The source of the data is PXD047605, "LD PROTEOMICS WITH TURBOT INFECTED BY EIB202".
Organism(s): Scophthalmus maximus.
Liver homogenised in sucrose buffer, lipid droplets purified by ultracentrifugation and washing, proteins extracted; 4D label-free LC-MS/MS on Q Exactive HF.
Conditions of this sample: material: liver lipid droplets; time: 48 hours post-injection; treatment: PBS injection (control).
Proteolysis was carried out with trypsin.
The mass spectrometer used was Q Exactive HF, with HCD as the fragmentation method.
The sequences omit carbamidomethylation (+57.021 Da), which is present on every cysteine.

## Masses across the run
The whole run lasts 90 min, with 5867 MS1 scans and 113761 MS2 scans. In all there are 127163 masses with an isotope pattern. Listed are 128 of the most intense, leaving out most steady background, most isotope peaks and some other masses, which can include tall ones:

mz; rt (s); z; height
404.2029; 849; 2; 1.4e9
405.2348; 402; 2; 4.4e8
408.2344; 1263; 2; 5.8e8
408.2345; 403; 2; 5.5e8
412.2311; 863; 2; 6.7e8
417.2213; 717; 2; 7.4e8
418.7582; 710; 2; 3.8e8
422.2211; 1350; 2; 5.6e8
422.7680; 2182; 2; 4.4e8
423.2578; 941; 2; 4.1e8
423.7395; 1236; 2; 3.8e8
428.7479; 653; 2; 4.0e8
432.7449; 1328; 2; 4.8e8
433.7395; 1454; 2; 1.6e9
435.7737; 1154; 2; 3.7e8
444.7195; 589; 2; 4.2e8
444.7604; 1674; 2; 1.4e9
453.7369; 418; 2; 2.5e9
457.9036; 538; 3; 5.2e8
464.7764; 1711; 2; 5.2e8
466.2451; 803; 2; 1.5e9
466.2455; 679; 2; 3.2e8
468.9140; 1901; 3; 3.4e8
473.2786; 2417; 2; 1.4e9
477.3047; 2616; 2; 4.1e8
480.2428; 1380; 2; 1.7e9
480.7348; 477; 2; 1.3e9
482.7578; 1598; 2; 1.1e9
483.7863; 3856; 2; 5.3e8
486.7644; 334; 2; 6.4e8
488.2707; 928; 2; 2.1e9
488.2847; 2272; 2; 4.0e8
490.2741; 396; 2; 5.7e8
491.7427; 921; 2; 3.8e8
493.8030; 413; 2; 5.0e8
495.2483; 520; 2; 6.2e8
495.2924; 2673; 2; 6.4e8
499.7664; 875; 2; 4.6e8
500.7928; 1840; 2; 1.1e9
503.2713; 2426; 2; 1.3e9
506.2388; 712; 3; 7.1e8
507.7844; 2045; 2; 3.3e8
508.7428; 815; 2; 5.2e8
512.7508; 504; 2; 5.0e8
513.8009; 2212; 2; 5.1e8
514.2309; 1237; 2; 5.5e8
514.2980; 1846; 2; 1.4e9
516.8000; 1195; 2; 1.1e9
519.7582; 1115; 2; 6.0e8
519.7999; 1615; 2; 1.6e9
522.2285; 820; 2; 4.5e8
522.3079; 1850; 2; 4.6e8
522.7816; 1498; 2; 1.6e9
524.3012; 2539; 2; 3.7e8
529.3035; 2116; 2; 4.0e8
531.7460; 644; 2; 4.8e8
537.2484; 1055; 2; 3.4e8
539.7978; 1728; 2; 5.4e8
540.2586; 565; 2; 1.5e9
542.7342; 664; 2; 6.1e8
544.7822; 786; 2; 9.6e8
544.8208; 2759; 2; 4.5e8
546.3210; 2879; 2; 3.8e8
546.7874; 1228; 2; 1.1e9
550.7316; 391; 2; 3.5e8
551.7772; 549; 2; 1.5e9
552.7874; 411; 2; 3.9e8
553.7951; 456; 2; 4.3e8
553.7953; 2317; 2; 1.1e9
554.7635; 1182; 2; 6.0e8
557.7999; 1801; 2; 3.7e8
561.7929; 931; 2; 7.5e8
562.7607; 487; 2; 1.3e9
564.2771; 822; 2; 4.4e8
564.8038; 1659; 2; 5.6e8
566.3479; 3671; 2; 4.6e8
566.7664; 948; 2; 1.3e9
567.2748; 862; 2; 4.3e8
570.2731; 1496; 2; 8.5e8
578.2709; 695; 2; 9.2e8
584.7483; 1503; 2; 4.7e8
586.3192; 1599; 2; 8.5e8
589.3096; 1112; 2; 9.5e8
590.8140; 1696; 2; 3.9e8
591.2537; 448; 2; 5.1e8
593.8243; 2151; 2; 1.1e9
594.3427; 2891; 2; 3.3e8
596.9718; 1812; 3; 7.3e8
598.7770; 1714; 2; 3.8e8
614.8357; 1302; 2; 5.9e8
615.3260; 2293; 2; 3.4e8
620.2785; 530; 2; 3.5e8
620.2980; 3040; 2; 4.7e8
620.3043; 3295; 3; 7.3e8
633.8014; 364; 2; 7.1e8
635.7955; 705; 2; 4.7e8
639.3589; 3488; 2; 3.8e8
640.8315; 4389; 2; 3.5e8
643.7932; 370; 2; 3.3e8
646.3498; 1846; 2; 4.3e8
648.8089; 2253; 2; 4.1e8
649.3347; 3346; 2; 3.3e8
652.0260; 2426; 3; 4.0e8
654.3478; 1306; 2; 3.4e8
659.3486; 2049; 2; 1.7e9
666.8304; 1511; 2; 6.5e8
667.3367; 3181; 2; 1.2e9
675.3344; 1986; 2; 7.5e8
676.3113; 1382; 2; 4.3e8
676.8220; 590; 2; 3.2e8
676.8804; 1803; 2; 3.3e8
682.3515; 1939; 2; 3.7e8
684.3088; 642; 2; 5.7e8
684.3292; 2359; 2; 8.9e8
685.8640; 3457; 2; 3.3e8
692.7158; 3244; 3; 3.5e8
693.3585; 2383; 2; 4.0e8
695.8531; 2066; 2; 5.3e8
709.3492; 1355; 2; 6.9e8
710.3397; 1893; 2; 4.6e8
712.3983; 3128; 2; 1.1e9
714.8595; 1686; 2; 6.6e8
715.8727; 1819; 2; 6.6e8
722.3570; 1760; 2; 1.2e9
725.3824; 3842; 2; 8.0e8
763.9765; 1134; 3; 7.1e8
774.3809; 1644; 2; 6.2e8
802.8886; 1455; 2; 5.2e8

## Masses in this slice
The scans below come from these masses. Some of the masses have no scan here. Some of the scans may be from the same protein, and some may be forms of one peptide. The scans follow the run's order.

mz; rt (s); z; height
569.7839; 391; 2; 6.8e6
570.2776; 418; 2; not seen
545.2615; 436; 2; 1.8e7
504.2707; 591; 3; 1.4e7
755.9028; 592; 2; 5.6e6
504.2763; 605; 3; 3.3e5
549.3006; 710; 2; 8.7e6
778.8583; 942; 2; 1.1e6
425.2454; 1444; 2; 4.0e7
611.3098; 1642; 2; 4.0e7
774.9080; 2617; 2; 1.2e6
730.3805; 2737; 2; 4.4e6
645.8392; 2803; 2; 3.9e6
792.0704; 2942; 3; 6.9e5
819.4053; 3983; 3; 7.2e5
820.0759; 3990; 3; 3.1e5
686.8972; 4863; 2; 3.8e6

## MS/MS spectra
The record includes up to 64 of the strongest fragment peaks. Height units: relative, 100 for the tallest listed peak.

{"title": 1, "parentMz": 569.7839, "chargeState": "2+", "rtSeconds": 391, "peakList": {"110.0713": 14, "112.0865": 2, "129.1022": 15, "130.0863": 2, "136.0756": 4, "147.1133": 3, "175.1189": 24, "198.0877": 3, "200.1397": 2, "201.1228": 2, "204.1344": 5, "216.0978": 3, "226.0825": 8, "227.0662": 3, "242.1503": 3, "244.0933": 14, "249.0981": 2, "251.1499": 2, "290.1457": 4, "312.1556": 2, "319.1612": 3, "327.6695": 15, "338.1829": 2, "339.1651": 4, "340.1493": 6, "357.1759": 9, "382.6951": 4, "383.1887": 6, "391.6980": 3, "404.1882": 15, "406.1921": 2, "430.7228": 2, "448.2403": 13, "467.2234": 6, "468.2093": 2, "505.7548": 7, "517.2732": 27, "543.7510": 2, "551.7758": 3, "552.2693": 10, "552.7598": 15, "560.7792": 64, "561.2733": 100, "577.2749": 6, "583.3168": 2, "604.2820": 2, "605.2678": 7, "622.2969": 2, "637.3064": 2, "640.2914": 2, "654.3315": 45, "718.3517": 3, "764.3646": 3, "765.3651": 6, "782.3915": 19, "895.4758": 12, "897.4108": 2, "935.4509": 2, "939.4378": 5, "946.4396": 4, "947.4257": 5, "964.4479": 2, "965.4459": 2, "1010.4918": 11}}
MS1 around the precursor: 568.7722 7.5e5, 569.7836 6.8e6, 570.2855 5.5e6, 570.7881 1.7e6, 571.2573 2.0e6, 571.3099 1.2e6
Explained peaks: 561.2733 -> precursor-NH3(2+) | 560.7792 -> precursor-H2O(2+) | 654.3315 -> y5 | 517.2732 -> y4 | 175.1189 -> y1 | 782.3915 -> y6 | 327.6695 -> y5(2+) | 404.1882 -> y3 | 244.0933 -> b2 | 110.0713 -> imm(H) | 448.2403 -> y7(2+) | 895.4758 -> y7 | 1010.4918 -> y8 | 357.1759 -> b3 | 226.0825 -> b2-H2O | 605.2678 -> b5-NH3 | 505.7548 -> y8(2+) | 765.3651 -> y6-NH3 | 383.1887 -> y6-NH3(2+) | 340.1493 -> b3-NH3 | 467.2234 -> b4-H2O | 947.4257 -> b8-NH3 | 382.6951 -> y6-H2O(2+) | 290.1457 -> y2 | 946.4396 -> b8-H2O | 339.1651 -> b3-H2O | 227.0662 -> b2-NH3 | 718.3517 -> b6-NH3 | 216.0978 -> a2 | 391.6980 -> y6(2+) | 242.1503 -> int. LQ | 468.2093 -> b4-NH3 | 622.2969 -> b5 | 965.4459 -> b8 isotope | 964.4479 -> b8 | 637.3064 -> y5-NH3 | 251.1499 -> int. HL | 604.2820 -> b5-H2O | 112.0865 -> imm(R-NH3)
Proposed sequence: QDLQHLNDR - 99%
Protein: Lamin-B2 (F2P81_025318, A0A6A4RV99)
Likely co-fragmented peptide: KADALAYSDGK, 2+, precursor 569.79. Ions: 147.1133 -> y1 | 200.1397 -> b2 | 204.1344 -> y2 | 319.1612 -> y3 | 406.1921 -> y4 | 640.2914 -> y6 | 935.4509 -> b9 | 939.4378 -> y9

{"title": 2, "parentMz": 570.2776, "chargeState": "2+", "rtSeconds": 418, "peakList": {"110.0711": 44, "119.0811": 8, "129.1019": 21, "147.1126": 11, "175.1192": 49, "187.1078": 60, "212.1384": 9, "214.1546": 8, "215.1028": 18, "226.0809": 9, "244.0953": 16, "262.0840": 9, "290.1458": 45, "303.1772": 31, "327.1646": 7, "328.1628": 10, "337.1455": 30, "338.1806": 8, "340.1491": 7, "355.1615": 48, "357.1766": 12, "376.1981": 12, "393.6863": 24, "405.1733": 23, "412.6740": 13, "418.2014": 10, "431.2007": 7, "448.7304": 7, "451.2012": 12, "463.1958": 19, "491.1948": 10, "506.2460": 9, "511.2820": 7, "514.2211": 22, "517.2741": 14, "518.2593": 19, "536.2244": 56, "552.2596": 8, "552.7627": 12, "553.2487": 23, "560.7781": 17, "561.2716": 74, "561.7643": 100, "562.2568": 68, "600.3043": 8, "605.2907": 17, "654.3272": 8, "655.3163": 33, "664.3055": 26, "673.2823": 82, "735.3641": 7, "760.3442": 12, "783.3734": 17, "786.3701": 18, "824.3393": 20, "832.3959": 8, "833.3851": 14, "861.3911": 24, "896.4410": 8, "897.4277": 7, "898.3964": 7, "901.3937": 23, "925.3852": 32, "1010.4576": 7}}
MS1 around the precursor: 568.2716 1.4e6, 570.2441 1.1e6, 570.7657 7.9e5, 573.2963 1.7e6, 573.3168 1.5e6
Against scan 1, the neutral mass is about 0.99 Da heavier. The peaks in common include scan 1's b2, b3, y1 and y2. Moved by the same mass, divided by the ion's charge: scan 1's y3 to 405.1733, y4 to 518.2593, y5 to 655.3163, y5(2+) to 328.1628, y6 to 783.3734.
Explained peaks: 561.7643 -> precursor-NH3(2+) | 561.2716 -> precursor-H2O(2+) | 175.1192 -> y1 | 290.1458 -> y2 | 110.0711 -> imm(H) | 655.3163 -> y5 | 405.1733 -> y3 | 518.2593 -> y4 | 783.3734 -> y6 | 244.0953 -> b2 | 833.3851 -> b7-NH3 | 357.1766 -> b3 | 328.1628 -> y5(2+) | 506.2460 -> y8(2+) | 226.0809 -> b2-H2O | 832.3959 -> b7-H2O | 448.7304 -> y7(2+) | 340.1491 -> b3-NH3
Proposed sequence: QDLQHLN(+0.98)DR - 99%
Protein: Lamin-B2 (F2P81_025318, A0A6A4RV99)

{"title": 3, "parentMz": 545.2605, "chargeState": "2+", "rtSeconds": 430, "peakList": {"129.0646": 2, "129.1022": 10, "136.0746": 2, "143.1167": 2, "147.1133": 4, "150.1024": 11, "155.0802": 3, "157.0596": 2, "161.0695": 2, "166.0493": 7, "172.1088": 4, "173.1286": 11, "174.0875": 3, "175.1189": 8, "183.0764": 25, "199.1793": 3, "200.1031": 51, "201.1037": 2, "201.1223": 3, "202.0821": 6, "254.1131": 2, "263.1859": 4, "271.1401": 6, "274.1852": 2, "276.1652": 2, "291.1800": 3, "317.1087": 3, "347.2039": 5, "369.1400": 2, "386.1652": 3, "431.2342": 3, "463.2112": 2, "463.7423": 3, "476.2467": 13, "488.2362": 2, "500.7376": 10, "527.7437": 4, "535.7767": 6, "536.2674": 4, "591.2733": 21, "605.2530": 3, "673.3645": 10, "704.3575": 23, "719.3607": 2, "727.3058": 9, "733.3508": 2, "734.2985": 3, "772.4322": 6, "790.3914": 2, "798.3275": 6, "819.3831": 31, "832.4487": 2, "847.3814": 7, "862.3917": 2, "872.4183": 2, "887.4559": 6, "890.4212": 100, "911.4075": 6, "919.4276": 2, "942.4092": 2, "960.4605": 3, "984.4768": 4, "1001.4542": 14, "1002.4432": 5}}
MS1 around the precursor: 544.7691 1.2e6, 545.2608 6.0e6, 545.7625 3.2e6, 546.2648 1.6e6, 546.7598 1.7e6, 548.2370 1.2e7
Explained peaks: 890.4212 -> y8 | 200.1031 -> b2 | 819.3831 -> y7 | 183.0764 -> b2-NH3 | 704.3575 -> y6 | 591.2733 -> y5 | 1001.4542 -> y9-NH3 | 476.2467 -> y4 | 500.7376 -> y9-H2O(2+) | 175.1189 -> y1 | 271.1401 -> b3 | 347.2039 -> y3 | 172.1088 -> a2 | 386.1652 -> b4 | 872.4183 -> y8-H2O | 276.1652 -> y2 | 369.1400 -> b4-NH3 | 254.1131 -> b3-NH3
Proposed sequence: AQADLDEATR - 99%
Protein: Lamin-B2 (F2P81_025318, A0A6A4RV99)
Likely co-fragmented peptide: NSDVELQQR, 2+, precursor 544.77. Ions: 202.0821 -> b2 | 317.1087 -> b3 | 431.2342 -> y3 | 673.3645 -> y5 | 772.4322 -> y6 | 887.4559 -> y7

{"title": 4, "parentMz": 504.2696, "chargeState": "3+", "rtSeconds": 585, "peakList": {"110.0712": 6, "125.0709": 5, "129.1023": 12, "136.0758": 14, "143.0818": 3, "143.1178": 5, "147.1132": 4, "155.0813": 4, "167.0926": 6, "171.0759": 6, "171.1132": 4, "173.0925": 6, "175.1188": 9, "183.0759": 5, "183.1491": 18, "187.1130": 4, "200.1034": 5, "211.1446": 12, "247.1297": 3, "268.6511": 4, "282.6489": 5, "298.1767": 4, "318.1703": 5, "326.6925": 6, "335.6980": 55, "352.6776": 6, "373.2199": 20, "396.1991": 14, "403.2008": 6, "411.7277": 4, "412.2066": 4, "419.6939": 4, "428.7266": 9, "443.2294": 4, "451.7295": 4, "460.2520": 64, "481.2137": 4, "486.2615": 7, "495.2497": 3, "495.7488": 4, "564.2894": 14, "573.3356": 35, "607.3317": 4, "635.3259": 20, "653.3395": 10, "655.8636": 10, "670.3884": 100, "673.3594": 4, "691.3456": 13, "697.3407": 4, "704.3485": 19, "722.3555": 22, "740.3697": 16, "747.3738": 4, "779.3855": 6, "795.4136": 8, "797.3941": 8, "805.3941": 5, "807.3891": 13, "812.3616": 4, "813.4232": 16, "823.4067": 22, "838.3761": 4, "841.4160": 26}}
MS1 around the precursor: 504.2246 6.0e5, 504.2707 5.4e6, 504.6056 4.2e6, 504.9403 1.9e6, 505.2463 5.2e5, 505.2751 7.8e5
Explained peaks: 670.3884 -> y6 | 460.2520 -> y4 | 335.6980 -> y6(2+) | 573.3356 -> y5 | 841.4160 -> b9 | 823.4067 -> b9-H2O | 722.3555 -> b8-H2O | 635.3259 -> b7-H2O | 373.2199 -> y3 | 183.1491 -> int. PL-CO | 740.3697 -> b8 | 813.4232 -> a9 | 564.2894 -> b6-H2O | 396.1991 -> b4-H2O | 211.1446 -> int. PL | 655.8636 -> y13(2+) | 653.3395 -> b7 | 175.1188 -> y1 | 326.6925 -> y6-H2O(2+) | 173.0925 -> a2 | 183.0759 -> b2-H2O | 318.1703 -> b7-H2O(2+) | 282.6489 -> b6-H2O(2+) | 412.2066 -> b9-H2O(2+) | 298.1767 -> int. PLS | 443.2294 -> y4-NH3 | 187.1130 -> y3(2+) | 247.1297 -> b5-H2O(2+) | 143.0818 -> int. AA
Proposed sequence: EAGRPAASTPLSPTR - 99%
Protein: Lamin-B2 (F2P81_025318, A0A6A4RV99)

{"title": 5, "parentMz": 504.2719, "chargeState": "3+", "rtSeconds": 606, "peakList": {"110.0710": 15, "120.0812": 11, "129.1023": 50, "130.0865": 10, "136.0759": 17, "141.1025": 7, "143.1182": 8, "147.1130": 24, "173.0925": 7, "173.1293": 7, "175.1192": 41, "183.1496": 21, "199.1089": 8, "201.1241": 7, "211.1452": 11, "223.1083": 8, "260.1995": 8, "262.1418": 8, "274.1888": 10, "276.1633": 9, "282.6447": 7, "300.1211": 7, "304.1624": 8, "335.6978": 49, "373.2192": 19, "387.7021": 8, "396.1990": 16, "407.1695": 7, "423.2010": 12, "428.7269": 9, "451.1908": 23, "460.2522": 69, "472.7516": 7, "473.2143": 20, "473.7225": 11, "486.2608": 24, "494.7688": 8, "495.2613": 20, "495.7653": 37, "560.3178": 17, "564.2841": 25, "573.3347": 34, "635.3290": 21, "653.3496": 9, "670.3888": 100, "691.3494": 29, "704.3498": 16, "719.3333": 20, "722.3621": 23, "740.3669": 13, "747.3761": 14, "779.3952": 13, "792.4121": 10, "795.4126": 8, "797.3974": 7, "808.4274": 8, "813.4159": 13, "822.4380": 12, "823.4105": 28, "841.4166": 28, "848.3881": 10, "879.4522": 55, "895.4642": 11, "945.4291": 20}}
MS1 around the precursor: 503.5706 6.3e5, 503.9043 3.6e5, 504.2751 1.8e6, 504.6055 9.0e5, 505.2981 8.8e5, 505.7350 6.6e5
Same precursor as scan 4 and at about the same time. Shared peaks include that scan's b8, b9, y1, y3, y4, y5, y6 and y6(2+).
Explained peaks: 670.3888 -> y6 | 460.2522 -> y4 | 335.6978 -> y6(2+) | 175.1192 -> y1 | 573.3347 -> y5 | 841.4166 -> b9 | 823.4105 -> b9-H2O | 564.2841 -> b6-H2O | 722.3621 -> b8-H2O | 183.1496 -> int. PL-CO | 635.3290 -> b7-H2O | 373.2192 -> y3 | 396.1990 -> b4-H2O | 813.4159 -> a9 | 740.3669 -> b8 | 211.1452 -> int. PL | 276.1633 -> y2 | 199.1089 -> int. TP | 201.1241 -> int. LS | 173.1293 -> int. LS-CO | 173.0925 -> a2 | 282.6447 -> b6-H2O(2+)
Proposed sequence: EAGRPAASTPLSPTR - 99%
Protein: Lamin-B2 (F2P81_025318, A0A6A4RV99)

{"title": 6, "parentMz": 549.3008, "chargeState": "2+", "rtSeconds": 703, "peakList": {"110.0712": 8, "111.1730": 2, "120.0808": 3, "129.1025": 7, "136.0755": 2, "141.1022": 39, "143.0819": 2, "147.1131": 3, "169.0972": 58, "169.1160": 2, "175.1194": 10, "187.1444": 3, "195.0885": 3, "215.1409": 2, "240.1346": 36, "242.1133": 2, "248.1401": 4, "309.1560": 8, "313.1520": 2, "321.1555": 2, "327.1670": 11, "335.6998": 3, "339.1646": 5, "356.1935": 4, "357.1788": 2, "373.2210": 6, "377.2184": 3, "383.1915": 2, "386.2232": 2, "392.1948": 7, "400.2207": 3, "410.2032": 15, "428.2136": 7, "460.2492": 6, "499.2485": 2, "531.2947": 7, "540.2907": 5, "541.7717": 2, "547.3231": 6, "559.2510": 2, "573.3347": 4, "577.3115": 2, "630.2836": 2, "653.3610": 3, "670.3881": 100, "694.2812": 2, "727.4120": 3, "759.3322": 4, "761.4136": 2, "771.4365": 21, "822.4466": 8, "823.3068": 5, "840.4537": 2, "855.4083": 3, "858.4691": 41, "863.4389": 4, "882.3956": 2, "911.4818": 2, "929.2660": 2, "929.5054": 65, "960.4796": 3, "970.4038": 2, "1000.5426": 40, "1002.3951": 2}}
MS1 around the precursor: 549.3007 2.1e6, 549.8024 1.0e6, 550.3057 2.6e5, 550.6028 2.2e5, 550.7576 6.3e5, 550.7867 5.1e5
Compared with scan 4, this peptide measures about 413.20 Da lighter. Recurring here: scan 4's y1, y3, y4, y5, y6 and y6(2+). Shifted by that mass: that scan's b7 to 240.1346 (b3 here), b8 to 327.1670 (b4 here), b9 to 428.2136 (b5 here).
Explained peaks: 670.3881 -> y6 | 929.5054 -> y9 | 169.0972 -> b2 | 858.4691 -> y8 | 1000.5426 -> y10 | 141.1022 -> a2 | 240.1346 -> b3 | 771.4365 -> y7 | 410.2032 -> b5-H2O | 327.1670 -> b4 | 175.1194 -> y1 | 309.1560 -> b4-H2O | 428.2136 -> b5 | 373.2210 -> y3 | 460.2492 -> y4 | 540.2907 -> precursor-H2O(2+) | 573.3347 -> y5 | 356.1935 -> y3-NH3 | 400.2207 -> a5 | 335.6998 -> y6(2+) | 653.3610 -> y6-NH3 | 377.2184 -> y7-H2O(2+) | 386.2232 -> y7(2+) | 357.1788 -> int. ASTP | 143.0819 -> int. AA | 840.4537 -> y8-H2O
Proposed sequence: PAASTPLSPTR - 99%
Protein: Lamin-B2 (F2P81_025318, A0A6A4RV99)

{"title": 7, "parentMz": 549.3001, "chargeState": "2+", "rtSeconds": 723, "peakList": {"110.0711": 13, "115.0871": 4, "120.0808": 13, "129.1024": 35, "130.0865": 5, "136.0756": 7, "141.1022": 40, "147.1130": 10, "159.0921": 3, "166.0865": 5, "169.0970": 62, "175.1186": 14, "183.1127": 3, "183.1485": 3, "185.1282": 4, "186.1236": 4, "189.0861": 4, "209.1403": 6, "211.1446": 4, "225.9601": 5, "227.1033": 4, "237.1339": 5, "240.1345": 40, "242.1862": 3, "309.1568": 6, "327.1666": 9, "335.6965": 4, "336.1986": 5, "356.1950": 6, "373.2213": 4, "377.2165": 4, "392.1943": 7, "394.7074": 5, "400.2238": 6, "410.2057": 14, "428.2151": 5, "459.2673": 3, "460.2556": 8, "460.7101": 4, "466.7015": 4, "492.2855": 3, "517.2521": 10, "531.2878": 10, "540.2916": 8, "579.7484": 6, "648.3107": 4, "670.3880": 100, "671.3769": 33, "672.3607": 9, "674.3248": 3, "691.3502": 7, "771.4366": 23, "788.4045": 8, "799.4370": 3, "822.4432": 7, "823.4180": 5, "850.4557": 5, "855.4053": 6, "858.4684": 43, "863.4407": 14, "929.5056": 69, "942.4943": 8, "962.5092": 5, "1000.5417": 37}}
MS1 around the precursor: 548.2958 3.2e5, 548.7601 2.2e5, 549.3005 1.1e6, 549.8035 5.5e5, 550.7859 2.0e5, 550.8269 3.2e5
Same precursor as scan 6 and at about the same time. Shared peaks include that scan's y3, y4, y6, y6(2+), y7, y8, y9 and y10.
Explained peaks: 670.3880 -> y6 | 929.5056 -> y9 | 169.0970 -> b2 | 858.4684 -> y8 | 240.1345 -> b3 | 141.1022 -> a2 | 1000.5417 -> y10 | 771.4366 -> y7 | 175.1186 -> y1 | 410.2057 -> b5-H2O | 327.1666 -> b4 | 460.2556 -> y4 | 540.2916 -> precursor-H2O(2+) | 822.4432 -> b9 | 309.1568 -> b4-H2O | 356.1950 -> y3-NH3 | 428.2151 -> b5 | 189.0861 -> int. ST | 373.2213 -> y3 | 211.1446 -> int. PL | 335.6965 -> y6(2+) | 377.2165 -> y7-H2O(2+) | 183.1485 -> int. PL-CO
Proposed sequence: PAASTPLSPTR - 99%
Protein: Lamin-B2 (F2P81_025318, A0A6A4RV99)

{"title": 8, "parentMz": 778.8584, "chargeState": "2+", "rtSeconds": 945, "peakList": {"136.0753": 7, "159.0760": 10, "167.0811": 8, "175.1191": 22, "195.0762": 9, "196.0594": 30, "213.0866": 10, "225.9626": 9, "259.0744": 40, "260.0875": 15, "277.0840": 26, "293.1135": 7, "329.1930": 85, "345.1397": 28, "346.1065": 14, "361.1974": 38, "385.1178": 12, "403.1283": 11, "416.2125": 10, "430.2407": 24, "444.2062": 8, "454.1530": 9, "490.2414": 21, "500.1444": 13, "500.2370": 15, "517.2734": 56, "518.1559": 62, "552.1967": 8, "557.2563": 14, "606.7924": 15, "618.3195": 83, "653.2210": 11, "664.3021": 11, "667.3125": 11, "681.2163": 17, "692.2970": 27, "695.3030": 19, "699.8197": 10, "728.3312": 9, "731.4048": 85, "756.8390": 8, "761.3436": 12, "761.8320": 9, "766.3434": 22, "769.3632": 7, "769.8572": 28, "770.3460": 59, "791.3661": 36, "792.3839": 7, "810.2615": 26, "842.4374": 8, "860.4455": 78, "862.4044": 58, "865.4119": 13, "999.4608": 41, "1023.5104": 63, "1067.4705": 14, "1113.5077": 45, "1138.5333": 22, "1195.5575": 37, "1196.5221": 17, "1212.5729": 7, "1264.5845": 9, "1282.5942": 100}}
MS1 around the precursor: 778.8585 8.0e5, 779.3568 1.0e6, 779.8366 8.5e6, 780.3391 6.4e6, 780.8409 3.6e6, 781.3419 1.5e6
Explained peaks: 770.3460 -> precursor-NH3(2+) | 862.4044 -> y7 | 1113.5077 -> y9 | 999.4608 -> y8 | 361.1974 -> y2 | 1195.5575 -> y10-NH3 | 791.3661 -> y6 | 769.8572 -> precursor-H2O(2+) | 345.1397 -> b4 | 692.2970 -> y5 | 766.3434 -> b8 | 175.1191 -> y1 | 490.2414 -> y3 | 695.3030 -> b7 | 1196.5221 -> b12 | 500.2370 -> y8(2+) | 606.7924 -> y10(2+) | 1067.4705 -> b11 | 557.2563 -> y9(2+) | 865.4119 -> b9 | 664.3021 -> y11(2+) | 667.3125 -> a7 | 416.2125 -> a5 | 159.0760 -> b2 | 699.8197 -> y12(2+) | 728.3312 -> y13(2+) | 444.2062 -> b5 | 1212.5729 -> y10
Proposed sequence: TGADVNHAVSDEWR - 99%
Protein: Ig-like domain-containing protein (F2P81_019644, A0A6A4S666)
Likely co-fragmented peptide: EM(+15.99)SGDYELTSTPGR, 2+, precursor 779.84. Ions: 277.0840 -> b2 | 329.1930 -> y3 | 430.2407 -> y4 | 517.2734 -> y5 | 618.3195 -> y6 | 731.4048 -> y7 | 860.4455 -> y8 | 1023.5104 -> y9 | 1138.5333 -> y10 | 1282.5942 -> y12

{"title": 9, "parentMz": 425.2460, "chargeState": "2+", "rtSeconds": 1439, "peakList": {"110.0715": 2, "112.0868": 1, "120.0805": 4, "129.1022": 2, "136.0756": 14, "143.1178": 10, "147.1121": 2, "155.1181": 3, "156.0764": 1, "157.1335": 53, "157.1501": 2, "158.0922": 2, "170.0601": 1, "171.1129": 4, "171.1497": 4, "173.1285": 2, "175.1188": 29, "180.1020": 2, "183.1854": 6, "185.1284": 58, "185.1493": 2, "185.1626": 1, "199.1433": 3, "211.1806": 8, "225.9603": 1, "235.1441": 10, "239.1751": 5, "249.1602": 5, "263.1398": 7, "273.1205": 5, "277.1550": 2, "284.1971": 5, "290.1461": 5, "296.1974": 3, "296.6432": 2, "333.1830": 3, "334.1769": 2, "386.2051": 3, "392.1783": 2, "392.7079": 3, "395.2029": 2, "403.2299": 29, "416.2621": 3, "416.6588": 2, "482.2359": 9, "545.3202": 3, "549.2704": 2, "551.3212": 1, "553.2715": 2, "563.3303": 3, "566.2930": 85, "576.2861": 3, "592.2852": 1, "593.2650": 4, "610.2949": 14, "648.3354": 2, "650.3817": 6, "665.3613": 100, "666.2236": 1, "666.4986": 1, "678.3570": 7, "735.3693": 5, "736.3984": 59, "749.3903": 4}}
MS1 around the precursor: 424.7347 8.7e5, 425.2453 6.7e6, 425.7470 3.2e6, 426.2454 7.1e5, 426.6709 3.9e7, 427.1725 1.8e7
Explained peaks: 665.3613 -> y5 | 566.2930 -> y4 | 736.3984 -> y6 | 185.1284 -> b2 | 157.1335 -> a2 | 175.1188 -> y1 | 403.2299 -> y3 | 136.0756 -> imm(Y) | 143.1178 -> int. AV-CO | 235.1441 -> int. VY-CO | 263.1398 -> int. VY | 290.1461 -> y2 | 273.1205 -> y2-NH3 | 284.1971 -> b3 | 249.1602 -> int. YI-CO | 171.1129 -> int. AV | 386.2051 -> y3-NH3 | 333.1830 -> y5(2+) | 549.2704 -> y4-NH3 | 158.0922 -> y1-NH3 | 648.3354 -> y5-NH3 | 277.1550 -> int. YI | 334.1769 -> int. AVY | 392.1783 -> int. YID | 112.0868 -> imm(R-NH3)
Proposed sequence: LAVYIDR - 95%
Protein: Lamin-B2 (F2P81_025318, A0A6A4RV99)

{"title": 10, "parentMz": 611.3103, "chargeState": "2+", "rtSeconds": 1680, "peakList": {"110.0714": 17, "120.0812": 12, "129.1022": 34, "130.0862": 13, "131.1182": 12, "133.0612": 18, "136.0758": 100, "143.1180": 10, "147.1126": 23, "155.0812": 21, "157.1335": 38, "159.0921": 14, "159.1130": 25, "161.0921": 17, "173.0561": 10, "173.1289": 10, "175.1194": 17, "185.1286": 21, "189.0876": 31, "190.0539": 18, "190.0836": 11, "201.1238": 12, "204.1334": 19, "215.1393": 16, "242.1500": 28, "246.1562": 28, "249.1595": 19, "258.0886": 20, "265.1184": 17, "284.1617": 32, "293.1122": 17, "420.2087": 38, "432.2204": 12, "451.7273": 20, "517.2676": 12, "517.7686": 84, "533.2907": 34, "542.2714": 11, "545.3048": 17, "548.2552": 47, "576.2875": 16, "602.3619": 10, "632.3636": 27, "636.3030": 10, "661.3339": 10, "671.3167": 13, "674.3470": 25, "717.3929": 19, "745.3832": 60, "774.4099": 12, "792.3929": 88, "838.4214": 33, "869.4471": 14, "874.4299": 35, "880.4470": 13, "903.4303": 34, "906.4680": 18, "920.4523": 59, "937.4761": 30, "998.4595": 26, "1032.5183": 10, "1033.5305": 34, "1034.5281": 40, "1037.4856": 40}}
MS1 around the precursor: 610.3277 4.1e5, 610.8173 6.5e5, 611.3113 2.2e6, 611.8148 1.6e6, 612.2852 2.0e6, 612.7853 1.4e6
Explained peaks: 136.0758 -> imm(Y) | 745.3832 -> y7 | 1037.4856 -> y9 | 157.1335 -> a2 | 874.4299 -> y8 | 246.1562 -> y2 | 674.3470 -> y6 | 185.1286 -> b2 | 175.1194 -> y1 | 545.3048 -> y5 | 432.2204 -> y4
Proposed sequence: ALYEAELADAR - 99%
Protein: Lamin-B2 (F2P81_025318, A0A6A4RV99)

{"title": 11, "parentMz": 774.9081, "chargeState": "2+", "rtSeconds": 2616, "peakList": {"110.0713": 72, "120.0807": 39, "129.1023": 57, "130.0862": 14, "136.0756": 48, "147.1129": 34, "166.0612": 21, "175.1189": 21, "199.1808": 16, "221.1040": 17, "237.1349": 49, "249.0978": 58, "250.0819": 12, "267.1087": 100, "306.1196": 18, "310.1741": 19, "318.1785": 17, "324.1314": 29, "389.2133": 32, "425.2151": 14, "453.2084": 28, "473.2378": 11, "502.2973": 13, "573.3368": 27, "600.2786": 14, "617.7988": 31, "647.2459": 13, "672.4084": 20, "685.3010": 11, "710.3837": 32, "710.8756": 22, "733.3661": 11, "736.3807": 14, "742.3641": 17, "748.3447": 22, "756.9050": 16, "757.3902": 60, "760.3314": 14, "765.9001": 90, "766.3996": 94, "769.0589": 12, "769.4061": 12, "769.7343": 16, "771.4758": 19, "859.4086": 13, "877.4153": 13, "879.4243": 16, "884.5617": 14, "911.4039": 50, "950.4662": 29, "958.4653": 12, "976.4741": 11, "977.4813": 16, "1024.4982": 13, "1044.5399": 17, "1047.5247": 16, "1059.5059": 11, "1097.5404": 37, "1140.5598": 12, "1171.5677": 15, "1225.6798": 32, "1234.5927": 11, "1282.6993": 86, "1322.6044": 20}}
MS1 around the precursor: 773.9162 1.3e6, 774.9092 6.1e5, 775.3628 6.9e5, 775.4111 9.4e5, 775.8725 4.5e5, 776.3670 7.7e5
Explained peaks: 267.1087 -> b2 | 766.3996 -> precursor-NH3(2+) | 765.9001 -> precursor-H2O(2+) | 1282.6993 -> y13 | 110.0713 -> imm(H) | 249.0978 -> b2-H2O | 129.1023 -> y1-H2O | 147.1129 -> y1 | 1225.6798 -> y12 | 389.2133 -> y4 | 710.3837 -> y14(2+) | 324.1314 -> b3 | 573.3368 -> y6 | 672.4084 -> y7 | 771.4758 -> y8 | 306.1196 -> b3-H2O | 318.1785 -> y3 | 1047.5247 -> b10 | 760.3314 -> b7-H2O | 130.0862 -> y1-NH3 | 884.5617 -> y9 | 877.4153 -> b8 | 502.2973 -> y5 | 647.2459 -> b6-H2O | 859.4086 -> b8-H2O | 958.4653 -> b9-H2O | 976.4741 -> b9
Proposed sequence: EHGPEDIVVAIAGNK - 99%
Protein: Putative vesicle-associated membrane protein-associated protein A (SMAX5B_006453, A0A2U9BI67)

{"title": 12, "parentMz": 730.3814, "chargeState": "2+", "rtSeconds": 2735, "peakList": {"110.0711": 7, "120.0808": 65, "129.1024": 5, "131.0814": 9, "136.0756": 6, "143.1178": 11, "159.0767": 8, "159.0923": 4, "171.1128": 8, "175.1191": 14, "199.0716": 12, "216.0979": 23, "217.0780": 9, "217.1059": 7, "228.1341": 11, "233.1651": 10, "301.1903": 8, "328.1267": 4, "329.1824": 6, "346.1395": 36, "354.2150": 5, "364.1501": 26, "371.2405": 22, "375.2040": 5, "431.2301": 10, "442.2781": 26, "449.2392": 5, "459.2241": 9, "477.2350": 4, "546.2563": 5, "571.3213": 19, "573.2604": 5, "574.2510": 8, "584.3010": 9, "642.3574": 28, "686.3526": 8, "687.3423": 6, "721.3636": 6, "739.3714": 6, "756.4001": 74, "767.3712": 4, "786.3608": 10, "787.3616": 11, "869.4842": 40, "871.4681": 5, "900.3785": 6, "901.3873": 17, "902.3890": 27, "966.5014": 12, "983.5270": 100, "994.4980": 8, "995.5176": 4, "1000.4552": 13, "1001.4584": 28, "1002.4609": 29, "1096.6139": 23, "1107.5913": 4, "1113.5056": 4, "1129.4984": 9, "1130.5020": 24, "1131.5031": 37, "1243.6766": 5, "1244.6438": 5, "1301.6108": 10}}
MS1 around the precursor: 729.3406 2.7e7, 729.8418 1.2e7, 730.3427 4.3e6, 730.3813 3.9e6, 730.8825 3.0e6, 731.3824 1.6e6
Explained peaks: 983.5270 -> y9 | 756.4001 -> y7 | 120.0808 -> imm(F) | 869.4842 -> y8 | 346.1395 -> b3-H2O | 1002.4609 -> b9-NH3 isotope | 642.3574 -> y6 | 1001.4584 -> b9-NH3 | 364.1501 -> b3 | 442.2781 -> y4 | 1096.6139 -> y10 | 371.2405 -> y3 | 571.3213 -> y5 | 175.1191 -> y1 | 199.0716 -> b2-H2O | 966.5014 -> y9-NH3 | 228.1341 -> int. IN | 459.2241 -> b4-H2O | 686.3526 -> b6-H2O | 574.2510 -> b5-NH3 | 739.3714 -> y7-NH3 | 1243.6766 -> y11 | 449.2392 -> a4 | 375.2040 -> int. FIN | 354.2150 -> y3-NH3 | 477.2350 -> b4
Proposed sequence: ESFINLNAEAPVR - 99%
Protein: Ig-like domain-containing protein (F2P81_019644, A0A6A4S666)

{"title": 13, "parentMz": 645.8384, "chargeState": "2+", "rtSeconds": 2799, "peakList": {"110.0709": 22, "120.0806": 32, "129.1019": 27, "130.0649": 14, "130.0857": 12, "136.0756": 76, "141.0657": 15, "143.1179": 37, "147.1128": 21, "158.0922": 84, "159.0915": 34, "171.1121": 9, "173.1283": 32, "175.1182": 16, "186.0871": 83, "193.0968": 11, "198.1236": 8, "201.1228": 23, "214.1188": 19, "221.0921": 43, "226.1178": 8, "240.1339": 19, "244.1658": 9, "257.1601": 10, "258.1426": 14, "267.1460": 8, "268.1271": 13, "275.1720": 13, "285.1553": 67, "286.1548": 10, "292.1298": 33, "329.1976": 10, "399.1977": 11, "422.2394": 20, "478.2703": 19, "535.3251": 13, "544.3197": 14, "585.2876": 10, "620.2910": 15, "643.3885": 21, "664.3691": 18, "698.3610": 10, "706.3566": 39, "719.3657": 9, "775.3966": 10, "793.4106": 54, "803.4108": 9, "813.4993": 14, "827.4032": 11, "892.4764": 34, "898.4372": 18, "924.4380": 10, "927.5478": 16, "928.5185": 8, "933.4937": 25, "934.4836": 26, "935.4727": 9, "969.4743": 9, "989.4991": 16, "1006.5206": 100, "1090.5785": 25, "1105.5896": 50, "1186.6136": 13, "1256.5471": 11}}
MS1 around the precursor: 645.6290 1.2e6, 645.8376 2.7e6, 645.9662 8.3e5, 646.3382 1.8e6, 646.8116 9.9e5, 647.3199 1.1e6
Explained peaks: 1006.5206 -> y8 | 158.0922 -> a2 | 186.0871 -> b2 | 285.1553 -> b3 | 793.4106 -> y6 | 1105.5896 -> y9 | 143.1179 -> int. AV-CO | 892.4764 -> y7 | 120.0806 -> imm(F) | 129.1019 -> y1-H2O | 147.1128 -> y1 | 422.2394 -> y3 | 214.1188 -> int. VN | 664.3691 -> y5 | 989.4991 -> y8-NH3 | 258.1426 -> y2-NH3 | 275.1720 -> y2 | 535.3251 -> y4 | 268.1271 -> b3-NH3 | 130.0857 -> y1-NH3 | 399.1977 -> b4 | 257.1601 -> a3 | 775.3966 -> y6-H2O | 171.1121 -> int. AV | 267.1460 -> b3-H2O
Proposed sequence: NAVNVEELFQK - 99%
Protein: Putative vesicle-associated membrane protein-associated protein A (SMAX5B_006453, A0A2U9BI67)

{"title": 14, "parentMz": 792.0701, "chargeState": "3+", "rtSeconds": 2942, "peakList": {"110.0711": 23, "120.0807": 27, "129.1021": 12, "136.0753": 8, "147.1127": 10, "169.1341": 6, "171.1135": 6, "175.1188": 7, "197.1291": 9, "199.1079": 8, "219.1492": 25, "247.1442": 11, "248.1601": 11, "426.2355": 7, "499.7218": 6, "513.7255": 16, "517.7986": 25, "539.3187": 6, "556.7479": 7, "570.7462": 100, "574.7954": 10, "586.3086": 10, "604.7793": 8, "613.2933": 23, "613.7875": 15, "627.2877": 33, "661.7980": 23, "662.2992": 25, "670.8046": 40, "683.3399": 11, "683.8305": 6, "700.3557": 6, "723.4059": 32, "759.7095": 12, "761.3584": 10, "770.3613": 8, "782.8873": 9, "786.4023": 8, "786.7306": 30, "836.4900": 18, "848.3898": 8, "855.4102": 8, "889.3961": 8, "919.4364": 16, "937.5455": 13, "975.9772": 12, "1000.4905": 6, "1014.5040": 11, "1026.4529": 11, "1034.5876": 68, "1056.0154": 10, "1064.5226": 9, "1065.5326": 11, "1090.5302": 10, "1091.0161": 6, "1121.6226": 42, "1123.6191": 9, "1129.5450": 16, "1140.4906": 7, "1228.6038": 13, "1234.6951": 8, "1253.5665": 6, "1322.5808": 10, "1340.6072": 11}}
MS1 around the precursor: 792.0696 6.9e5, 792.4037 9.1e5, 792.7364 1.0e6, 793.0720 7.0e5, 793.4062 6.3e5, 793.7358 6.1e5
Explained peaks: 570.7462 -> b9(2+) | 1034.5876 -> y10 | 1121.6226 -> y11 | 670.8046 -> b11(2+) | 627.2877 -> b5 | 723.4059 -> y7 | 120.0807 -> imm(F) | 517.7986 -> y10(2+) | 219.1492 -> a2 | 662.2992 -> b11-NH3(2+) | 661.7980 -> b11-H2O(2+) | 110.0711 -> imm(H) | 836.4900 -> y8 | 513.7255 -> b8(2+) | 937.5455 -> y9 | 129.1021 -> y1-H2O | 1026.4529 -> b8 | 247.1442 -> b2 | 1340.6072 -> b11 | 248.1601 -> y2 | 1322.5808 -> b11-H2O | 147.1127 -> y1 | 1056.0154 -> y19-NH3(2+) | 1064.5226 -> y19(2+) | 1234.6951 -> y12 | 199.1079 -> int. PT | 889.3961 -> b7 | 786.4023 -> precursor-NH3(3+) | 1140.4906 -> b9 | 1253.5665 -> b10 | 1000.4905 -> y18(2+) | 171.1135 -> int. IG
Proposed sequence: FVQDHFDHNISPTIGASFLTK - 99%
Protein: Putative vesicle-associated membrane protein-associated protein A (SMAX5B_006453, A0A2U9BI67)

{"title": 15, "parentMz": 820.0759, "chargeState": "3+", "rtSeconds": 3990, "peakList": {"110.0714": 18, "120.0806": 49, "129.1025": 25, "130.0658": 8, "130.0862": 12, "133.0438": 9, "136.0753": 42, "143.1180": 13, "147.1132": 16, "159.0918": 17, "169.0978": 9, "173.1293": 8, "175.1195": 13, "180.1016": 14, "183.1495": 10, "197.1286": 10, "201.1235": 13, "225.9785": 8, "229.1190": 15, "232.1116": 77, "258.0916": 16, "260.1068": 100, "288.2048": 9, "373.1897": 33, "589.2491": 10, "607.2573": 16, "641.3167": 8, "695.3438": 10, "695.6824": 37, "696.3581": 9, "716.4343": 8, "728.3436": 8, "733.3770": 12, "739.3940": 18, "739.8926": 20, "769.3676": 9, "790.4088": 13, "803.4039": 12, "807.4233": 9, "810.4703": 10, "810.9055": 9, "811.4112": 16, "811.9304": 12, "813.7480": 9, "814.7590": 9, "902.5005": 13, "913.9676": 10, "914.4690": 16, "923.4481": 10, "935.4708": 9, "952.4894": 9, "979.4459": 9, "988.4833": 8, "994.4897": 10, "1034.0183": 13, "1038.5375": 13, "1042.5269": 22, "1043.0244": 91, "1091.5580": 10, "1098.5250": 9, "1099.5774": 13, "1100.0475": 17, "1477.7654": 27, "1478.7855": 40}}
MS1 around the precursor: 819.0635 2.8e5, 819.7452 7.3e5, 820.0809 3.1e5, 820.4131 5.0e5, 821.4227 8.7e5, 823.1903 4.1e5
Explained peaks: 260.1068 -> b2 | 1043.0244 -> y18(2+) isotope | 232.1116 -> a2 | 120.0806 -> imm(F) | 695.6824 -> y18(3+) isotope | 373.1897 -> b3 | 1477.7654 -> y13 | 129.1025 -> y1-H2O | 1042.5269 -> y18(2+) | 739.8926 -> y13(2+) isotope | 110.0714 -> imm(H) | 739.3940 -> y13(2+) | 159.0918 -> imm(W) | 147.1132 -> y1 | 607.2573 -> int. PCTFT | 914.4690 -> y16(2+) isotope | 1034.0183 -> y18-NH3(2+) | 130.0862 -> y1-NH3 | 810.4703 -> y6 | 695.3438 -> y18(3+) | 913.9676 -> y16(2+) | 133.0438 -> a1 | 979.4459 -> b8 | 813.7480 -> precursor-NH3(3+)
Proposed sequence: CVLPCTFTPGGEEVVHWVQLK isolated at M+2 - 50%; else CVLPCTFTPGGEEVVHWVQ(+0.98)LK isolated at M+1 - 25%
Protein: Ig-like domain-containing protein (F2P81_019644, A0A6A4S666), if the peptide is right

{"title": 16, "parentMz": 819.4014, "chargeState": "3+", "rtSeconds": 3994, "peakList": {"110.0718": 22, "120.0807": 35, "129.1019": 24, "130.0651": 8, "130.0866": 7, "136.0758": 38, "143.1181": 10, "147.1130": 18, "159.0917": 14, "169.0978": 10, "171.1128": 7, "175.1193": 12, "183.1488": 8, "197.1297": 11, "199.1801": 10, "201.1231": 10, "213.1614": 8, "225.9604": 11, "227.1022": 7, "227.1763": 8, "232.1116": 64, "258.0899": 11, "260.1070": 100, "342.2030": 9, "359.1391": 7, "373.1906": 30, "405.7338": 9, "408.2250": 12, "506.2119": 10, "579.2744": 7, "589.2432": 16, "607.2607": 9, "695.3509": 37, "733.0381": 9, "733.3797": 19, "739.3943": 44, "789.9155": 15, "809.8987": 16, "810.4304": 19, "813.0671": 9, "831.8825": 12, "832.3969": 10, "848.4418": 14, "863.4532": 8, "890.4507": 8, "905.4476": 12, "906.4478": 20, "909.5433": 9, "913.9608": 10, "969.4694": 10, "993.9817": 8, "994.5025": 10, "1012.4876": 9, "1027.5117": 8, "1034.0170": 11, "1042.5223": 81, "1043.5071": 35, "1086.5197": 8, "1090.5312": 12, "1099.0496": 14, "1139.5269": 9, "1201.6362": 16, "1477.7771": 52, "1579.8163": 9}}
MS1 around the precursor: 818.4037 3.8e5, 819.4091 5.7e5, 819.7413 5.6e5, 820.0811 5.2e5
Explained peaks: 260.1070 -> b2 | 1042.5223 -> y18(2+) | 232.1116 -> a2 | 1477.7771 -> y13 | 739.3943 -> y13(2+) | 695.3509 -> y18(3+) | 120.0807 -> imm(F) | 373.1906 -> b3 | 129.1019 -> y1-H2O | 110.0718 -> imm(H) | 147.1130 -> y1 | 789.9155 -> y14(2+) | 1099.0496 -> y19(2+) | 159.0917 -> imm(W) | 1090.5312 -> y19-NH3(2+) | 905.4476 -> y16-NH3(2+) | 258.0899 -> int. PC | 1034.0170 -> y18-NH3(2+) | 913.9608 -> y16(2+) | 733.0381 -> y19(3+) | 909.5433 -> y7 | 405.7338 -> y6(2+) | 213.1614 -> int. VL | 993.9817 -> y17(2+) | 863.4532 -> y15(2+) | 359.1391 -> int. PCT | 130.0866 -> y1-NH3
Proposed sequence: CVLPCTFTPGGEEVVHWVQLK - 90%
Protein: Ig-like domain-containing protein (F2P81_019644, A0A6A4S666)

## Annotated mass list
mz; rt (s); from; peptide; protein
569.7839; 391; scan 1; QDLQHLNDR; Lamin-B2 (A0A6A4RV99)
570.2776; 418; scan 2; QDLQHLN(+0.98)DR; Lamin-B2 (A0A6A4RV99)
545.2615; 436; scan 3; AQADLDEATR; Lamin-B2 (A0A6A4RV99)
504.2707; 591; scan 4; EAGRPAASTPLSPTR; Lamin-B2 (A0A6A4RV99)
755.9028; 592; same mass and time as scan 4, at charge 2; EAGRPAASTPLSPTR; Lamin-B2 (A0A6A4RV99)
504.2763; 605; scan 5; EAGRPAASTPLSPTR; Lamin-B2 (A0A6A4RV99)
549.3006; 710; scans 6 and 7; PAASTPLSPTR; Lamin-B2 (A0A6A4RV99)
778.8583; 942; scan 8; TGADVNHAVSDEWR; Ig-like domain-containing protein (A0A6A4S666)
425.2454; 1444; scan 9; LAVYIDR; Lamin-B2 (A0A6A4RV99)
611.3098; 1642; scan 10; ALYEAELADAR; Lamin-B2 (A0A6A4RV99)
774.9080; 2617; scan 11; EHGPEDIVVAIAGNK; Putative vesicle-associated membrane protein-associated protein A (A0A2U9BI67)
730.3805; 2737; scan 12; ESFINLNAEAPVR; Ig-like domain-containing protein (A0A6A4S666)
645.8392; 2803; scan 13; NAVNVEELFQK; Putative vesicle-associated membrane protein-associated protein A (A0A2U9BI67)
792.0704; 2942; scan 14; FVQDHFDHNISPTIGASFLTK; Putative vesicle-associated membrane protein-associated protein A (A0A2U9BI67)
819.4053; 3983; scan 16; CVLPCTFTPGGEEVVHWVQLK; Ig-like domain-containing protein (A0A6A4S666)
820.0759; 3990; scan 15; CVLPCTFTPGGEEVVHWVQLK isolated at M+2 (uncertain); Ig-like domain-containing protein (A0A6A4S666), if the peptide is right
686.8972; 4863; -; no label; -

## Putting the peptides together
- Scans 1, 2, 3, 4, 5, 6, 7, 9 and 10: 6 peptides of Lamin-B2 (F2P81_025318, A0A6A4RV99). These scans cover residues 9-23, 31-46, 77-87 and 107-116 of its 726 residues.
- Scans 8, 12 and 16: 3 peptides of Ig-like domain-containing protein (F2P81_019644, A0A6A4S666). These scans cover residues 32-52, 119-131 and 255-268 of its 1210 residues. Scan 15 may belong here too.
- Scans 11, 13 and 14: 3 peptides of Putative vesicle-associated membrane protein-associated protein A (SMAX5B_006453, A0A2U9BI67). These scans cover residues 25-45, 105-119 and 151-161 of its 397 residues.